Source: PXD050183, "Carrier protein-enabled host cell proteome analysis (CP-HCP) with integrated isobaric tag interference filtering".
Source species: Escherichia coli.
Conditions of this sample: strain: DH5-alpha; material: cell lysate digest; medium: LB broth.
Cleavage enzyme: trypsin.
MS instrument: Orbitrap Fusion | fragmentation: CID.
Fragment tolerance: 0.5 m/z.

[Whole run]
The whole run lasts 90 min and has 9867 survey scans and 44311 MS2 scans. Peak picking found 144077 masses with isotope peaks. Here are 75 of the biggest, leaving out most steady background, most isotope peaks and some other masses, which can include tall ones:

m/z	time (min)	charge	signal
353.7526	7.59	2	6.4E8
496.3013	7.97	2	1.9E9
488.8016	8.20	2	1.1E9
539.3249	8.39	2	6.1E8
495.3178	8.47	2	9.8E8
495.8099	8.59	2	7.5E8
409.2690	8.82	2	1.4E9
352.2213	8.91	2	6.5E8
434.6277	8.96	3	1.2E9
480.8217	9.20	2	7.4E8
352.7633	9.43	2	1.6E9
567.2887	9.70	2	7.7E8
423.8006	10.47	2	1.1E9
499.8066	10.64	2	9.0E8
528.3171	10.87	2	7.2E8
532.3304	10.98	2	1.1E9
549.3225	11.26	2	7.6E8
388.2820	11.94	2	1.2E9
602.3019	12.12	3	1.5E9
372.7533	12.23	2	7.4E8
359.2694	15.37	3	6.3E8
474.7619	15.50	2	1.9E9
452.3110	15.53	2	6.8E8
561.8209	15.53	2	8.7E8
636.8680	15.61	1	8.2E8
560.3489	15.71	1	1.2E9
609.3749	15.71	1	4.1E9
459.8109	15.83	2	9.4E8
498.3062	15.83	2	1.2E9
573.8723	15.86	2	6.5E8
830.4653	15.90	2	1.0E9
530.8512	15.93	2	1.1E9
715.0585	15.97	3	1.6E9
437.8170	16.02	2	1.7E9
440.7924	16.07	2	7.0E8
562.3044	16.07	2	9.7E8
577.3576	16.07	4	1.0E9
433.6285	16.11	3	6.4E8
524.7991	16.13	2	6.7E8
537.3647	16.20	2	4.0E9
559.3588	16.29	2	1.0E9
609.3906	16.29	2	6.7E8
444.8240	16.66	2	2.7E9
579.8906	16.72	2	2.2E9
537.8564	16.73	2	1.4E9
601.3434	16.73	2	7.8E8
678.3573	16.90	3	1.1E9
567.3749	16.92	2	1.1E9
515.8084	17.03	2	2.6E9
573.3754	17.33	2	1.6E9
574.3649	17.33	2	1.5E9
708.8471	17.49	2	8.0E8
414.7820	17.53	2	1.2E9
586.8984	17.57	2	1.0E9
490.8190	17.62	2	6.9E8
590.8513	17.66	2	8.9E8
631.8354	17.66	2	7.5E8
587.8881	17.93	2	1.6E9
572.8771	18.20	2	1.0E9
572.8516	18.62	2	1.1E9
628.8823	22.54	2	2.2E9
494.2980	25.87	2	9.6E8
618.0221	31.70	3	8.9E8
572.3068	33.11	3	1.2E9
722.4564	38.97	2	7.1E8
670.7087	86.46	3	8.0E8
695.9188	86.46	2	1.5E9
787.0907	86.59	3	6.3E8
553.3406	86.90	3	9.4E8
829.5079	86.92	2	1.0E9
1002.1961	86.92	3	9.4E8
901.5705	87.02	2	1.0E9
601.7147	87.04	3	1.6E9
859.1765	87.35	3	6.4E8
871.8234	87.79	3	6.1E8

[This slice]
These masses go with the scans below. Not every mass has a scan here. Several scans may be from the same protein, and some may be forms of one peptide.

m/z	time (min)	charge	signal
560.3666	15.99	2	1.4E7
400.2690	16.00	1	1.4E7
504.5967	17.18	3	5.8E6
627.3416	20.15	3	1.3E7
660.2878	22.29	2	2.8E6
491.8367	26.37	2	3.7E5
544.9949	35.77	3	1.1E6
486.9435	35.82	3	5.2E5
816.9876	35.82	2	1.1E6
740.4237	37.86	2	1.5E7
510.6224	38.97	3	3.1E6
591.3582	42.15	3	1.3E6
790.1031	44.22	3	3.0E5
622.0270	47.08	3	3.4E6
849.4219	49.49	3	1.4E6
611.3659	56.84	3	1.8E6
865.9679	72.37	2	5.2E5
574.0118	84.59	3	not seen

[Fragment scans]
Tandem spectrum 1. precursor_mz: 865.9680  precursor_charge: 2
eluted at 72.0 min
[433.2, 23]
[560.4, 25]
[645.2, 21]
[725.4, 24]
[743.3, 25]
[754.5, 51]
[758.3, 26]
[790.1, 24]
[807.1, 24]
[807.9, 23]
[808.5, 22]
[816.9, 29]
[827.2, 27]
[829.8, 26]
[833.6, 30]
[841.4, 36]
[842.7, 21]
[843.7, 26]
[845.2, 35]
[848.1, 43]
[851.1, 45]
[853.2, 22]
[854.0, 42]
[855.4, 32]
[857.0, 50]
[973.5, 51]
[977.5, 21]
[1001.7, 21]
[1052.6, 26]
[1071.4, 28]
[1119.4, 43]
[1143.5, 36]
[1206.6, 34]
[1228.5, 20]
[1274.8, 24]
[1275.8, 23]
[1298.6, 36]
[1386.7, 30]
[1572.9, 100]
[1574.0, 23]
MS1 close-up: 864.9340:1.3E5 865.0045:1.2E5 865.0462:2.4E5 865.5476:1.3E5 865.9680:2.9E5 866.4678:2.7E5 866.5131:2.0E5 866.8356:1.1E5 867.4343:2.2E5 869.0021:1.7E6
Peak assignments: {"y2 +GK(+229.16)": 433.2, "y4 +YE": 725.4, "y6 +TF": 973.5, "y8 +GI": 1143.5, "y10 +GW": 1386.7, "b4": 645.2, "b5 +I": 758.3, "b9": 1298.6, "y5-17": 855.4, "b6-18": 841.4, "parent-18(2+)": 857.0}
Putative peptide: (+229.16)-DGWGITFYEGK(+229.16)
Confidence: near certain
From: Putative glutamine amidotransferase YafJ (yafJ, Q47147)

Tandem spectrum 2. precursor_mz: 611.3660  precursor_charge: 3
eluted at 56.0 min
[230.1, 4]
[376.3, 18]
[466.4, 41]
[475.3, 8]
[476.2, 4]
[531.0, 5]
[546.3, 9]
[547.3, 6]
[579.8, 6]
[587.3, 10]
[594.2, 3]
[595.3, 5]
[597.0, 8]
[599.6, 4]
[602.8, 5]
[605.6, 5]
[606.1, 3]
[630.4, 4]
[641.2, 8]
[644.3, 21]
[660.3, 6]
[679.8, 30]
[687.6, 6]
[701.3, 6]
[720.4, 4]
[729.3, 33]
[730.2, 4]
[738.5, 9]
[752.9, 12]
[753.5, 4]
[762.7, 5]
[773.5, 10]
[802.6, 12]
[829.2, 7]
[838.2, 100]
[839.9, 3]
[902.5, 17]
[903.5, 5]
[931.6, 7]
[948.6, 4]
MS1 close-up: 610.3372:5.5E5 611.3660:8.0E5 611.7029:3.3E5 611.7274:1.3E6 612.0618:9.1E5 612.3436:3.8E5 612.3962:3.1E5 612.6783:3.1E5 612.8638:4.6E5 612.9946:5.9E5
Peak assignments: {"y1 +K(+229.16)": 376.3, "y2 +V": 475.3, "y3 +A": 546.3, "y12(2+)": 752.9, "b4": 630.4, "b9(2+)": 594.2, "b10(2+) +V": 644.3, "b11(2+) +A": 679.8, "b5 or b12(2+)": 729.3}
Putative peptide: (+229.16)-VTTVVIDDDVAVK(+229.16)
Confidence: near certain
From: PEP-dependent dihydroxyacetone kinase, dihydroxyacetone-binding subunit DhaK (dhaK, P76015)

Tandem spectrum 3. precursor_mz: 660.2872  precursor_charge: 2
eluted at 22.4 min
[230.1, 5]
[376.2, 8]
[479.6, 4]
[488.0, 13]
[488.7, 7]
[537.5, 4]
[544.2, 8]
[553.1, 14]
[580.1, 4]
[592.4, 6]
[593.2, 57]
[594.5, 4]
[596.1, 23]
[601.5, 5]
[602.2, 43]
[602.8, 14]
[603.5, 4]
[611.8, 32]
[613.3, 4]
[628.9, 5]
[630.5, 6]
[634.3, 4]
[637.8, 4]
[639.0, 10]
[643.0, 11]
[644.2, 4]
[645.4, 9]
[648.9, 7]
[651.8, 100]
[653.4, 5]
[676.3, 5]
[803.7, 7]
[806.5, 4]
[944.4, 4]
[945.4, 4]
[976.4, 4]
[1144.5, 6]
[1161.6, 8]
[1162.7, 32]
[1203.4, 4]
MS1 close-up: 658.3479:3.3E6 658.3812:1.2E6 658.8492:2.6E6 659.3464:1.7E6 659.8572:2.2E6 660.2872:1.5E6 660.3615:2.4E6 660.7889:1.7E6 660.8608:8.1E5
Peak assignments: none made
Putative peptide: unknown

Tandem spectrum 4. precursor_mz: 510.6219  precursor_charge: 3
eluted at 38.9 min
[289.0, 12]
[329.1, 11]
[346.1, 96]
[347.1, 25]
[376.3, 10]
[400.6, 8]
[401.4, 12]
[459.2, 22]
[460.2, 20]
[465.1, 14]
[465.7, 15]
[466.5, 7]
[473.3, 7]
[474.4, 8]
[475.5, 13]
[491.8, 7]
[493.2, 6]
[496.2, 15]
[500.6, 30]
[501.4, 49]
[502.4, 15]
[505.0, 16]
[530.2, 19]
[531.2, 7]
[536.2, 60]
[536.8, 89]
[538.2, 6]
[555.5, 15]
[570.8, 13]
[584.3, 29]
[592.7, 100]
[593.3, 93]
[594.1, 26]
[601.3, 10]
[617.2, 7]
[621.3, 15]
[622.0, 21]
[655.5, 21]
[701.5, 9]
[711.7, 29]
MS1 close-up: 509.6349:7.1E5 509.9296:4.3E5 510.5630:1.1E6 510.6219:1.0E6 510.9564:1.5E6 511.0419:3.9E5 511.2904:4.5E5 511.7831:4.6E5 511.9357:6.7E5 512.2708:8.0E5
Peak assignments: {"y2 +NR": 289.0, "y3 +G": 346.1, "y4 +L": 459.2, "y5 +A": 530.2, "y6 +A": 601.3, "b5": 701.5, "b6(2+) +V": 400.6, "b9(2+) +EAA": 536.2, "b10(2+) +L": 592.7, "b11(2+) +G": 621.3, "y3-17": 329.1, "b8-18(2+)": 491.8, "a3": 473.3, "y5 isotope": 531.2}
Putative peptide: (+229.16)-AVTAEVEAALGNR
Confidence: near certain
From: Phosphoglucosamine mutase (glmM, P31120)

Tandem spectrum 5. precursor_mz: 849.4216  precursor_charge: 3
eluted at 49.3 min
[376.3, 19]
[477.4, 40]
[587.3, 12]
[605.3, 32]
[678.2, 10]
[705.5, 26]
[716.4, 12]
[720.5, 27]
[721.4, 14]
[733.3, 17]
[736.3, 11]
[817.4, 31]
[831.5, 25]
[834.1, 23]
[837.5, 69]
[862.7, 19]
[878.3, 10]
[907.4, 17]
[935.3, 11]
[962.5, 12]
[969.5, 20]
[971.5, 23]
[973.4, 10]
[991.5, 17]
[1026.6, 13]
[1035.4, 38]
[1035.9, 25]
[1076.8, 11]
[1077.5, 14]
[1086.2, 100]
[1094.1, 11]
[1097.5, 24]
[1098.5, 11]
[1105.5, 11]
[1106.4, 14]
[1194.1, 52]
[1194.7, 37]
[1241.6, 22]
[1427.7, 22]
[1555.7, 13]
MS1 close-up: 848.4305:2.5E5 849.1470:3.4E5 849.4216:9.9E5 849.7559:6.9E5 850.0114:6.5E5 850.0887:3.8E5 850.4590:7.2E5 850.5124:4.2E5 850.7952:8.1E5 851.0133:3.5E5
Peak assignments: {"y1 +K(+229.16)": 376.3, "y2 +T": 477.4, "y3 +Q": 605.3, "y4 +Q": 733.3, "y6 +EE": 991.5, "y13(2+)": 935.3, "b3 +(+229.16)-FWD": 678.2, "b5 +YQ": 969.5, "b6 +Q": 1097.5, "b8 +GS": 1241.6, "b9 +W": 1427.7, "b10 +Q": 1555.7, "b12(2+) +EE": 907.4, "b13(2+) +Q": 971.5, "b14(2+) +Q": 1035.4, "b15(2+) +T": 1086.2, "y3-18": 587.3, "b9-18(2+)": 705.5, "b11-18(2+)": 834.1, "b13-18(2+)": 962.5, "b14-18(2+)": 1026.6, "y4-17 or y10-18(2+)": 716.4, "b6 isotope": 1098.5}
Putative peptide: (+229.16)-FWDYQQGSWQEEQQTK(+229.16)
Confidence: near certain
From: PEP-dependent dihydroxyacetone kinase, dihydroxyacetone-binding subunit DhaK (dhaK, P76015)

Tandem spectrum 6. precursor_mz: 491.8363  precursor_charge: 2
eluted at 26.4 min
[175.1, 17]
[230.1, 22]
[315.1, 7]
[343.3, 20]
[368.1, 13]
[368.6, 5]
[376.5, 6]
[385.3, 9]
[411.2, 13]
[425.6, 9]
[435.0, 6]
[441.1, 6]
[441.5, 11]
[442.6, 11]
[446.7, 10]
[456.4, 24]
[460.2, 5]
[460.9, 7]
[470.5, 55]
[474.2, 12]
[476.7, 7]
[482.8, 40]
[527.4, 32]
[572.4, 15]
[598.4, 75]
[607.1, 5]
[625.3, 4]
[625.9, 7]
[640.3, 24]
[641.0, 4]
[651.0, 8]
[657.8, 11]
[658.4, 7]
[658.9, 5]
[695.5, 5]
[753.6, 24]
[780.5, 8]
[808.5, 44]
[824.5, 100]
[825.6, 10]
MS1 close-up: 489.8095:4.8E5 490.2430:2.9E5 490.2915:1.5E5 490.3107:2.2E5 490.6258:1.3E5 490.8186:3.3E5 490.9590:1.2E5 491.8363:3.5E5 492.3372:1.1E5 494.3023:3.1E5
Peak assignments: {"y1 +R": 175.1, "y3 +PL": 385.3, "y6 +IAA": 640.3, "b1 +(+229.16)-L": 343.3, "b4 +IAA": 598.4, "b5 +P": 695.5, "b6 +L": 808.5, "y3-17": 368.1, "a1": 315.1, "b2 or y4": 456.4, "y5 or b3": 527.4, "parent-18(2+)": 482.8}
Putative peptide: (+229.16)-LIAAPLR
Confidence: near certain
From: UDP-N-acetylglucosamine--N-acetylmuramyl-(pentapeptide) pyrophosphoryl-undecaprenol N-acetylglucosamine transferase (murG, Q8X9Y8)

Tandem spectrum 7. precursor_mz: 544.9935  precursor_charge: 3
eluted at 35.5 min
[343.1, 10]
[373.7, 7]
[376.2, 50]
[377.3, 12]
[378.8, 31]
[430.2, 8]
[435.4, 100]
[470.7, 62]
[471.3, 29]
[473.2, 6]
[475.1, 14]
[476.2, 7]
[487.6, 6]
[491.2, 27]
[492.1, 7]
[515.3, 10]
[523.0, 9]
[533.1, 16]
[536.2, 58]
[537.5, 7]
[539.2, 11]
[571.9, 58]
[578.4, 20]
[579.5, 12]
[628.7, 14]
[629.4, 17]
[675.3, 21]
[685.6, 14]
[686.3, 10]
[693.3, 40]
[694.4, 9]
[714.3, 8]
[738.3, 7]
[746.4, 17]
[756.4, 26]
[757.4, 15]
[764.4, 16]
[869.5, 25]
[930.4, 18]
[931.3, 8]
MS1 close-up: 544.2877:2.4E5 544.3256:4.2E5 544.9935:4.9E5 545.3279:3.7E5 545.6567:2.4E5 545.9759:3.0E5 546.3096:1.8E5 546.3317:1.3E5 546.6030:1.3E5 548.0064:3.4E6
Peak assignments: {"y1 +K(+229.16)": 376.2, "y2 +D": 491.2, "y3 +S": 578.4, "y4 +D": 693.3, "y5 +A": 764.4, "y7(2+) +AI": 475.1, "b1 +(+229.16)-L": 343.1, "b5": 756.4, "b5(2+)": 378.8, "b6 +I": 869.5, "b6(2+)": 435.4, "b7(2+) +A": 470.7, "b9(2+) +DS": 571.9, "b10(2+) +D": 629.4, "y2-18": 473.2, "y4-18": 675.3, "y5-18": 746.4, "y5-18(2+)": 373.7, "y6-18(2+)": 430.2, "parent-18(3+)": 539.2, "y1 isotope": 377.3, "y2 isotope": 492.1, "y4 isotope": 694.4, "b5 isotope": 757.4}
Putative peptide: (+229.16)-LTQIAIADSDK(+229.16)
Confidence: near certain
From: Periplasmic pH-dependent serine endoprotease DegQ (degQ, P39099)

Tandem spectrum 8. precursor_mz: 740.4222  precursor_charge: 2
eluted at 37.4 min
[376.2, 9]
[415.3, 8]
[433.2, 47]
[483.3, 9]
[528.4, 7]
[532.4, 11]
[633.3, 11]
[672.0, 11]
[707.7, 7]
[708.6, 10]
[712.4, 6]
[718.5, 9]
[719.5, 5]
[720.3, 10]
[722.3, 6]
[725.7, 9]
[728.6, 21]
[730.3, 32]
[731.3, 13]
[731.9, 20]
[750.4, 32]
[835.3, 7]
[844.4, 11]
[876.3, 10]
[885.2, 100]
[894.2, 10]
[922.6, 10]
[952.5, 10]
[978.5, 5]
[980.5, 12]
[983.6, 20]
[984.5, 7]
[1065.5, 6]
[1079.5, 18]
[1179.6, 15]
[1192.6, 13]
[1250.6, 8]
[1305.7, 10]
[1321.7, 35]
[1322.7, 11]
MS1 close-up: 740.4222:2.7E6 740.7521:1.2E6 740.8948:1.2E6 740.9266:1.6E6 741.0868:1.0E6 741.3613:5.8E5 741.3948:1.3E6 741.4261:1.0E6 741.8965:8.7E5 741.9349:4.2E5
Peak assignments: {"y6": 750.4, "y6(2+)": 376.2, "y7(2+) +D": 433.2, "y8 +S": 952.5, "y9 +I": 1065.5, "y10 +N": 1179.6, "b2 +(+229.16)-AN": 415.3, "b3 +I": 528.4, "b5 +SD": 730.3, "b7 +SY": 980.5, "b8 +V": 1079.5, "b9 +L": 1192.6, "b10 +L": 1305.7, "y4-17": 483.3, "b5-18": 712.4, "b5 isotope": 731.3}
Putative peptide: (+229.16)-ANISDSYVLLR
Confidence: near certain
From: SsrA-binding protein (smpB, P0A834)

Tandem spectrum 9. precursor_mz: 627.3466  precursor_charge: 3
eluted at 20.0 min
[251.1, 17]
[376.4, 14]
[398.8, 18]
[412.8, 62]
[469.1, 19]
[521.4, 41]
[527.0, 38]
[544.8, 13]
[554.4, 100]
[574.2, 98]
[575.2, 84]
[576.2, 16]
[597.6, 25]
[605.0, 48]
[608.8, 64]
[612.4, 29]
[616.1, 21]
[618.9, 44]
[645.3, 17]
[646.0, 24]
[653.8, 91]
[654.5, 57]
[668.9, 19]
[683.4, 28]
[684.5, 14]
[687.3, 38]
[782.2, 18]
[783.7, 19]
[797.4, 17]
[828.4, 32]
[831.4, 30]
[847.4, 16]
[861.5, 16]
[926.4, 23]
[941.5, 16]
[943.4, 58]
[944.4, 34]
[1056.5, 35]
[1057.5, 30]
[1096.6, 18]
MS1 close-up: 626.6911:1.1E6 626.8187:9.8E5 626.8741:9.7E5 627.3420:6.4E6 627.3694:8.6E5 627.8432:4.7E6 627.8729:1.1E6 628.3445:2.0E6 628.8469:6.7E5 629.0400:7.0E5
Peak assignments: {"y7": 828.4, "y8 +D": 943.4, "y9 +I": 1056.5, "y10(2+) +H": 597.6, "y10(3+)": 398.8, "y11(2+) +L": 653.8, "b3 +(+229.16)-QTD": 574.2, "b4 +L": 687.3, "b5(2+) +H": 412.8, "b7(2+) +ID": 527.0, "b9(2+) +GN": 612.4, "b10(2+) +L": 668.9, "b12(2+) +QQ": 797.4, "y8-17": 926.4, "y11-17(2+) or y11-18(2+)": 645.3, "y8 isotope": 944.4, "y9 isotope": 1057.5}
Putative peptide: (+229.16)-QTDLHIDGNLQQLR
Confidence: near certain
From: Flap endonuclease Xni (xni, Q8X6R9)

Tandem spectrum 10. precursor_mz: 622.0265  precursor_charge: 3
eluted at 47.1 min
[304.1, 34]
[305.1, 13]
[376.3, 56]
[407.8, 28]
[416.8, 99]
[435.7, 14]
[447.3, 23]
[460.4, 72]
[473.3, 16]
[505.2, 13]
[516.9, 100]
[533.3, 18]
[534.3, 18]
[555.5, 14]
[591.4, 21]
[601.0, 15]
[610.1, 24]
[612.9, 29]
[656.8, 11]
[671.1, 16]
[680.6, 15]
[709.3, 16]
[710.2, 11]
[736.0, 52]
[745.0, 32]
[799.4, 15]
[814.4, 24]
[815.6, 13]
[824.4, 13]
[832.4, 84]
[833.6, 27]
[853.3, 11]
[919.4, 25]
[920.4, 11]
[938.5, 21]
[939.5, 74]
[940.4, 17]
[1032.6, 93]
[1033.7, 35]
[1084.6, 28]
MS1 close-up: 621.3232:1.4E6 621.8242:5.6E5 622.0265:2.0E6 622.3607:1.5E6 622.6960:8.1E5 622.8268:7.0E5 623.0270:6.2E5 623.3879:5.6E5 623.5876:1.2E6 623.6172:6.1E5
Peak assignments: {"y1 +K(+229.16)": 376.3, "y2 +A": 447.3, "y3 +S": 534.3, "y4 +G": 591.4, "y7 +PGS": 832.4, "y7(2+)": 416.8, "y8(2+) +L": 473.3, "y12(2+)": 680.6, "b3 +(+229.16)-GAF": 505.2, "b7": 919.4, "b7(2+)": 460.4, "b8 +L": 1032.6, "b8(2+)": 516.9, "b13(2+)": 709.3, "b14(2+) +A": 745.0, "y7-18": 814.4, "y7-18(2+)": 407.8, "b12-18(2+)": 656.8, "b14-18(2+)": 736.0, "y7 isotope": 833.6, "b7 isotope": 920.4, "b8 isotope": 1033.7}
Putative peptide: (+229.16)-GAFVSEVLPGSGSAK(+229.16)
Confidence: near certain
From: Periplasmic pH-dependent serine endoprotease DegQ (degQ, P39099)

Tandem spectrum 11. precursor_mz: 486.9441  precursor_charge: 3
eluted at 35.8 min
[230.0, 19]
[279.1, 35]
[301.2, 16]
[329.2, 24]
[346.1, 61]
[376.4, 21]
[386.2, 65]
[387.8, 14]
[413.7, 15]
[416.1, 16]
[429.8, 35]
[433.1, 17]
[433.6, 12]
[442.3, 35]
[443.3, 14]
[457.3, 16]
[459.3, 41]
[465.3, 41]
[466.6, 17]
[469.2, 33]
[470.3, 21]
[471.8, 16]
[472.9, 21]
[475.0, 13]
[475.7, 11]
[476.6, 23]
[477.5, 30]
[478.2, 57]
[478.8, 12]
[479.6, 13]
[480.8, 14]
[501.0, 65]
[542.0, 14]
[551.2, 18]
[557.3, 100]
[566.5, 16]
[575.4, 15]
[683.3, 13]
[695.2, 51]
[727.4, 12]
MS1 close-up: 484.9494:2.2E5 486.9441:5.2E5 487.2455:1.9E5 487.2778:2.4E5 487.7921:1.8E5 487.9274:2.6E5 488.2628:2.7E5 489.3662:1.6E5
Relative to scan 4, the neutral mass is about 71.03 Da lighter. The peaks in common include that scan's y3 and y4. Moved by the same mass, divided by the ion's charge: scan 4's b9(2+) to 501.0 (b8(2+) here), b10(2+) to 557.3 (b9(2+) here).
Peak assignments: {"y3 +GNR": 346.1, "y4 +L": 459.3, "y9(2+)": 479.6, "b1 +(+229.16)-V": 329.2, "b6(2+)": 429.8, "b7(2+) +A": 465.3, "b8(2+) +A": 501.0, "b9(2+) +L": 557.3, "a1 or y6(2+)": 301.2}
Putative peptide: (+229.16)-VTAEVEAALGNR
Confidence: very likely
From: Phosphoglucosamine mutase (glmM, P31120)

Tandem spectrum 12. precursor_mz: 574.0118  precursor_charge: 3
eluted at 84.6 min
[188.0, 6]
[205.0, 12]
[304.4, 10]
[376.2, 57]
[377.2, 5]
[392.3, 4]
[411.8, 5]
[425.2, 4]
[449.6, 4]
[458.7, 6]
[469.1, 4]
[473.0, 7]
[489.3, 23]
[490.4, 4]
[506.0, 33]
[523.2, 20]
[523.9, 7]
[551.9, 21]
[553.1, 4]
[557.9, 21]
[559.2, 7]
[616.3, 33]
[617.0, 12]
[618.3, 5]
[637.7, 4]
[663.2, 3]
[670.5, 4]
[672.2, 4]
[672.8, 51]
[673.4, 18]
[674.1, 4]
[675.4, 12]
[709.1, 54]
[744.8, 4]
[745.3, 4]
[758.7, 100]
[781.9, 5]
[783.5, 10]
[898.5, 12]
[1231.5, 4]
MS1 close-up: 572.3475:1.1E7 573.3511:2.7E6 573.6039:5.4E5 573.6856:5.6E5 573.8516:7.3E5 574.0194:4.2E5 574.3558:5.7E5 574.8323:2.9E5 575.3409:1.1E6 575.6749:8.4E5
Peak assignments: {"y1 +K(+229.16)": 376.2, "y2 +I": 489.3, "y3 +E": 618.3, "y4 +G": 675.4, "y5(2+) +F": 411.8, "y6(2+) +D": 469.1, "b4": 670.5, "b5 +I": 783.5, "b5(2+)": 392.3, "b6 +D": 898.5, "b6(2+)": 449.6, "b7(2+) +F": 523.2, "b8(2+) +G": 551.9, "b9 +E": 1231.5, "b9(2+)": 616.3, "b10(2+) +I": 672.8, "y1 isotope": 377.2, "y2 isotope": 490.4}
Putative peptide: (+229.16)-AQQLIDFGEIK(+229.16)
Confidence: near certain
From: Periplasmic pH-dependent serine endoprotease DegQ (degQ, P39099)

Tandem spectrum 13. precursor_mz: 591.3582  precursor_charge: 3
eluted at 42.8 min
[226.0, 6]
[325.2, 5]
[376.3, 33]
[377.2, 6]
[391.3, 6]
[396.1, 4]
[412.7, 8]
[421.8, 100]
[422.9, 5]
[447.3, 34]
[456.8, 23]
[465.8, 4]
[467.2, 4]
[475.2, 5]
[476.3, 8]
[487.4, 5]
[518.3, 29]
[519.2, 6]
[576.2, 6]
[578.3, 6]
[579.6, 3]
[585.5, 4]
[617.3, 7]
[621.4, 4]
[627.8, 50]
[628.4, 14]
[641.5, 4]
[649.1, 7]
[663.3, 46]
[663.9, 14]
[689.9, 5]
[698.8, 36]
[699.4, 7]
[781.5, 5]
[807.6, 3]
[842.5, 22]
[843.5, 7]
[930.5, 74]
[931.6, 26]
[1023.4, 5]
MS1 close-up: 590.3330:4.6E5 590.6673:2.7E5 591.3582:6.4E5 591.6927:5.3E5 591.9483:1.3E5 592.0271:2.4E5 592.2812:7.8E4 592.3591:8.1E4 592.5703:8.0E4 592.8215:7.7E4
Peak assignments: {"y1 +K(+229.16)": 376.3, "y2 +A": 447.3, "y3 +A": 518.3, "y4 +V": 617.3, "y6 +PQ": 842.5, "y6(2+)": 421.8, "y7(2+) +M": 487.4, "b6": 930.5, "b6(2+)": 465.8, "b8(2+) +PQ": 578.3, "b9(2+) +V": 627.8, "b10(2+) +A": 663.3, "b11(2+) +A": 698.8, "b5-18": 781.5, "b6-18(2+)": 456.8, "b11-18(2+)": 689.9, "parent-18(3+)": 585.5, "y1 isotope": 377.2, "y3 isotope": 519.2, "y6 isotope": 843.5, "b6 isotope": 931.6}
Putative peptide: (+229.16)-ILNQTMPQVAAK(+229.16)
Confidence: near certain
From: UDP-N-acetylglucosamine--N-acetylmuramyl-(pentapeptide) pyrophosphoryl-undecaprenol N-acetylglucosamine transferase (murG, Q8X9Y8)

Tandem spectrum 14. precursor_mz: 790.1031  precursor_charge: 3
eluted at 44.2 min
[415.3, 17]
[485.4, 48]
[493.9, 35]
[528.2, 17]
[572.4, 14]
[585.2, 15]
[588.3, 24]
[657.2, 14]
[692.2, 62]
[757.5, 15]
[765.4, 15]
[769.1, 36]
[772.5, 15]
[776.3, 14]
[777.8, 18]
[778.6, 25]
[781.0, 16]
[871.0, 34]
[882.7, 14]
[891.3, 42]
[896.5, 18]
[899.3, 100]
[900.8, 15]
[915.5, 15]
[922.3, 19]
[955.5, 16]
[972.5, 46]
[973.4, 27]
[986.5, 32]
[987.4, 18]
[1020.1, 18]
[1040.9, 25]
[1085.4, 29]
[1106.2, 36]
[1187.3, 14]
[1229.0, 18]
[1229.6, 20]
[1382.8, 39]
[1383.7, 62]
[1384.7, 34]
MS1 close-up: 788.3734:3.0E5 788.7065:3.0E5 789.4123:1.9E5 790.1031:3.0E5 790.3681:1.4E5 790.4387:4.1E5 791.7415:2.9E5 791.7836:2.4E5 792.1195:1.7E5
Peak assignments: {"y5": 588.3, "y8 +NNV": 915.5, "y9 +G": 972.5, "y10 +I": 1085.4, "y13 +PVT": 1382.8, "y13(2+)": 692.2, "y14(2+) +K(+229.16)": 871.0, "y15(2+) +G": 899.3, "y16(2+) +L": 955.5, "y17(2+) +E": 1020.1, "b6": 572.4, "b8 +GK(+229.16)": 986.5, "b8(2+)": 493.9, "b16(2+)": 891.3, "b18(2+) +WI": 1040.9, "y9 isotope": 973.4, "b8 isotope": 987.4}
Putative peptide: NSGAELGK(+229.16)PVTIGNNVWIGGR
Confidence: near certain
From: Maltose O-acetyltransferase (maa, P77791)

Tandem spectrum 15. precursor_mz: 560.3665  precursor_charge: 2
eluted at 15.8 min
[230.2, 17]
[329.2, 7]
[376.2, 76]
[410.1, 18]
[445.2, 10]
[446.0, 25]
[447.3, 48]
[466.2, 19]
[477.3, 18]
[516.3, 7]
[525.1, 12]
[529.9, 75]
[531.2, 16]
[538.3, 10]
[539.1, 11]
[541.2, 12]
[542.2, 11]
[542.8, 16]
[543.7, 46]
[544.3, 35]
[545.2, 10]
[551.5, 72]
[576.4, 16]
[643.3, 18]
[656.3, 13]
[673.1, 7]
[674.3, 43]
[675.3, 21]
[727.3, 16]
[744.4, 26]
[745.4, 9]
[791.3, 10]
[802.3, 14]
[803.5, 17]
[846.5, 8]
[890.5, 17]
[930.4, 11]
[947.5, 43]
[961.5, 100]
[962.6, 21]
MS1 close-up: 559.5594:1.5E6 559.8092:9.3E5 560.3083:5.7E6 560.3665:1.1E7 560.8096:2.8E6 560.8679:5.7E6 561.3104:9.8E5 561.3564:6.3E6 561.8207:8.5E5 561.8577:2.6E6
Peak assignments: {"y1 +K(+229.16)": 376.2, "y2 +T": 477.3, "y3 +V": 576.4, "y6 +GAV": 803.5, "b3 +(+229.16)-SGA": 445.2, "b4 +V": 544.3, "b5 +V": 643.3, "b6 +T": 744.4, "y4-18(2+)": 329.2, "a4": 516.3, "parent-18(2+)": 551.5, "b4 isotope": 545.2, "b6 isotope": 745.4}
Putative peptide: (+229.16)-SGAVVTK(+229.16)
Confidence: near certain
From: Maltose O-acetyltransferase (maa, P77791)

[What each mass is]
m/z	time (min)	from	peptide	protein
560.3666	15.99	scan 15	(+229.16)-SGAVVTK(+229.16)	maa
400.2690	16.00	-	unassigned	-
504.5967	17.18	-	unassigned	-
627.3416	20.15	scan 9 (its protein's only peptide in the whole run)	(+229.16)-QTDLHIDGNLQQLR	xni (rests on one peptide)
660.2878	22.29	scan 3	unassigned	-
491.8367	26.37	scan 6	(+229.16)-LIAAPLR	murG
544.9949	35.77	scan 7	(+229.16)-LTQIAIADSDK(+229.16)	degQ
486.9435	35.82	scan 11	(+229.16)-VTAEVEAALGNR	glmM
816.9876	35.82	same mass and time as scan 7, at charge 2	(+229.16)-LTQIAIADSDK(+229.16)	degQ
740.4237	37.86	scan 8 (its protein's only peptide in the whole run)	(+229.16)-ANISDSYVLLR	smpB (rests on one peptide)
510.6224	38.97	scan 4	(+229.16)-AVTAEVEAALGNR	glmM
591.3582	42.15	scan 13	(+229.16)-ILNQTMPQVAAK(+229.16)	murG
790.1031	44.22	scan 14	NSGAELGK(+229.16)PVTIGNNVWIGGR	maa
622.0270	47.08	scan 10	(+229.16)-GAFVSEVLPGSGSAK(+229.16)	degQ
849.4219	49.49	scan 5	(+229.16)-FWDYQQGSWQEEQQTK(+229.16)	dhaK
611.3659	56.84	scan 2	(+229.16)-VTTVVIDDDVAVK(+229.16)	dhaK
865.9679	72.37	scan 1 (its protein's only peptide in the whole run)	(+229.16)-DGWGITFYEGK(+229.16)	yafJ (rests on one peptide)
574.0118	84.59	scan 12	(+229.16)-AQQLIDFGEIK(+229.16)	degQ

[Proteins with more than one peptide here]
- Scans 2 and 5: 2 peptides of PEP-dependent dihydroxyacetone kinase, dihydroxyacetone-binding subunit DhaK (dhaK, P76015). These scans cover residues 127-139 and 254-269 of its 356 residues.
- Scans 4 and 11: 2 peptides of Phosphoglucosamine mutase (glmM, P31120). These scans cover residues 393-405 of its 445 residues.
- Scans 6 and 13: 2 peptides of UDP-N-acetylglucosamine--N-acetylmuramyl-(pentapeptide) pyrophosphoryl-undecaprenol N-acetylglucosamine transferase (murG, Q8X9Y8). These scans cover residues 73-79 and 196-207 of its 355 residues.
- Scans 7, 10 and 12: 3 peptides of Periplasmic pH-dependent serine endoprotease DegQ (degQ, P39099). These scans cover residues 151-161, 255-265 and 291-305 of its 455 residues.
- Scans 14 and 15: 2 peptides of Maltose O-acetyltransferase (maa, P77791). These scans cover residues 121-141 and 158-164 of its 183 residues.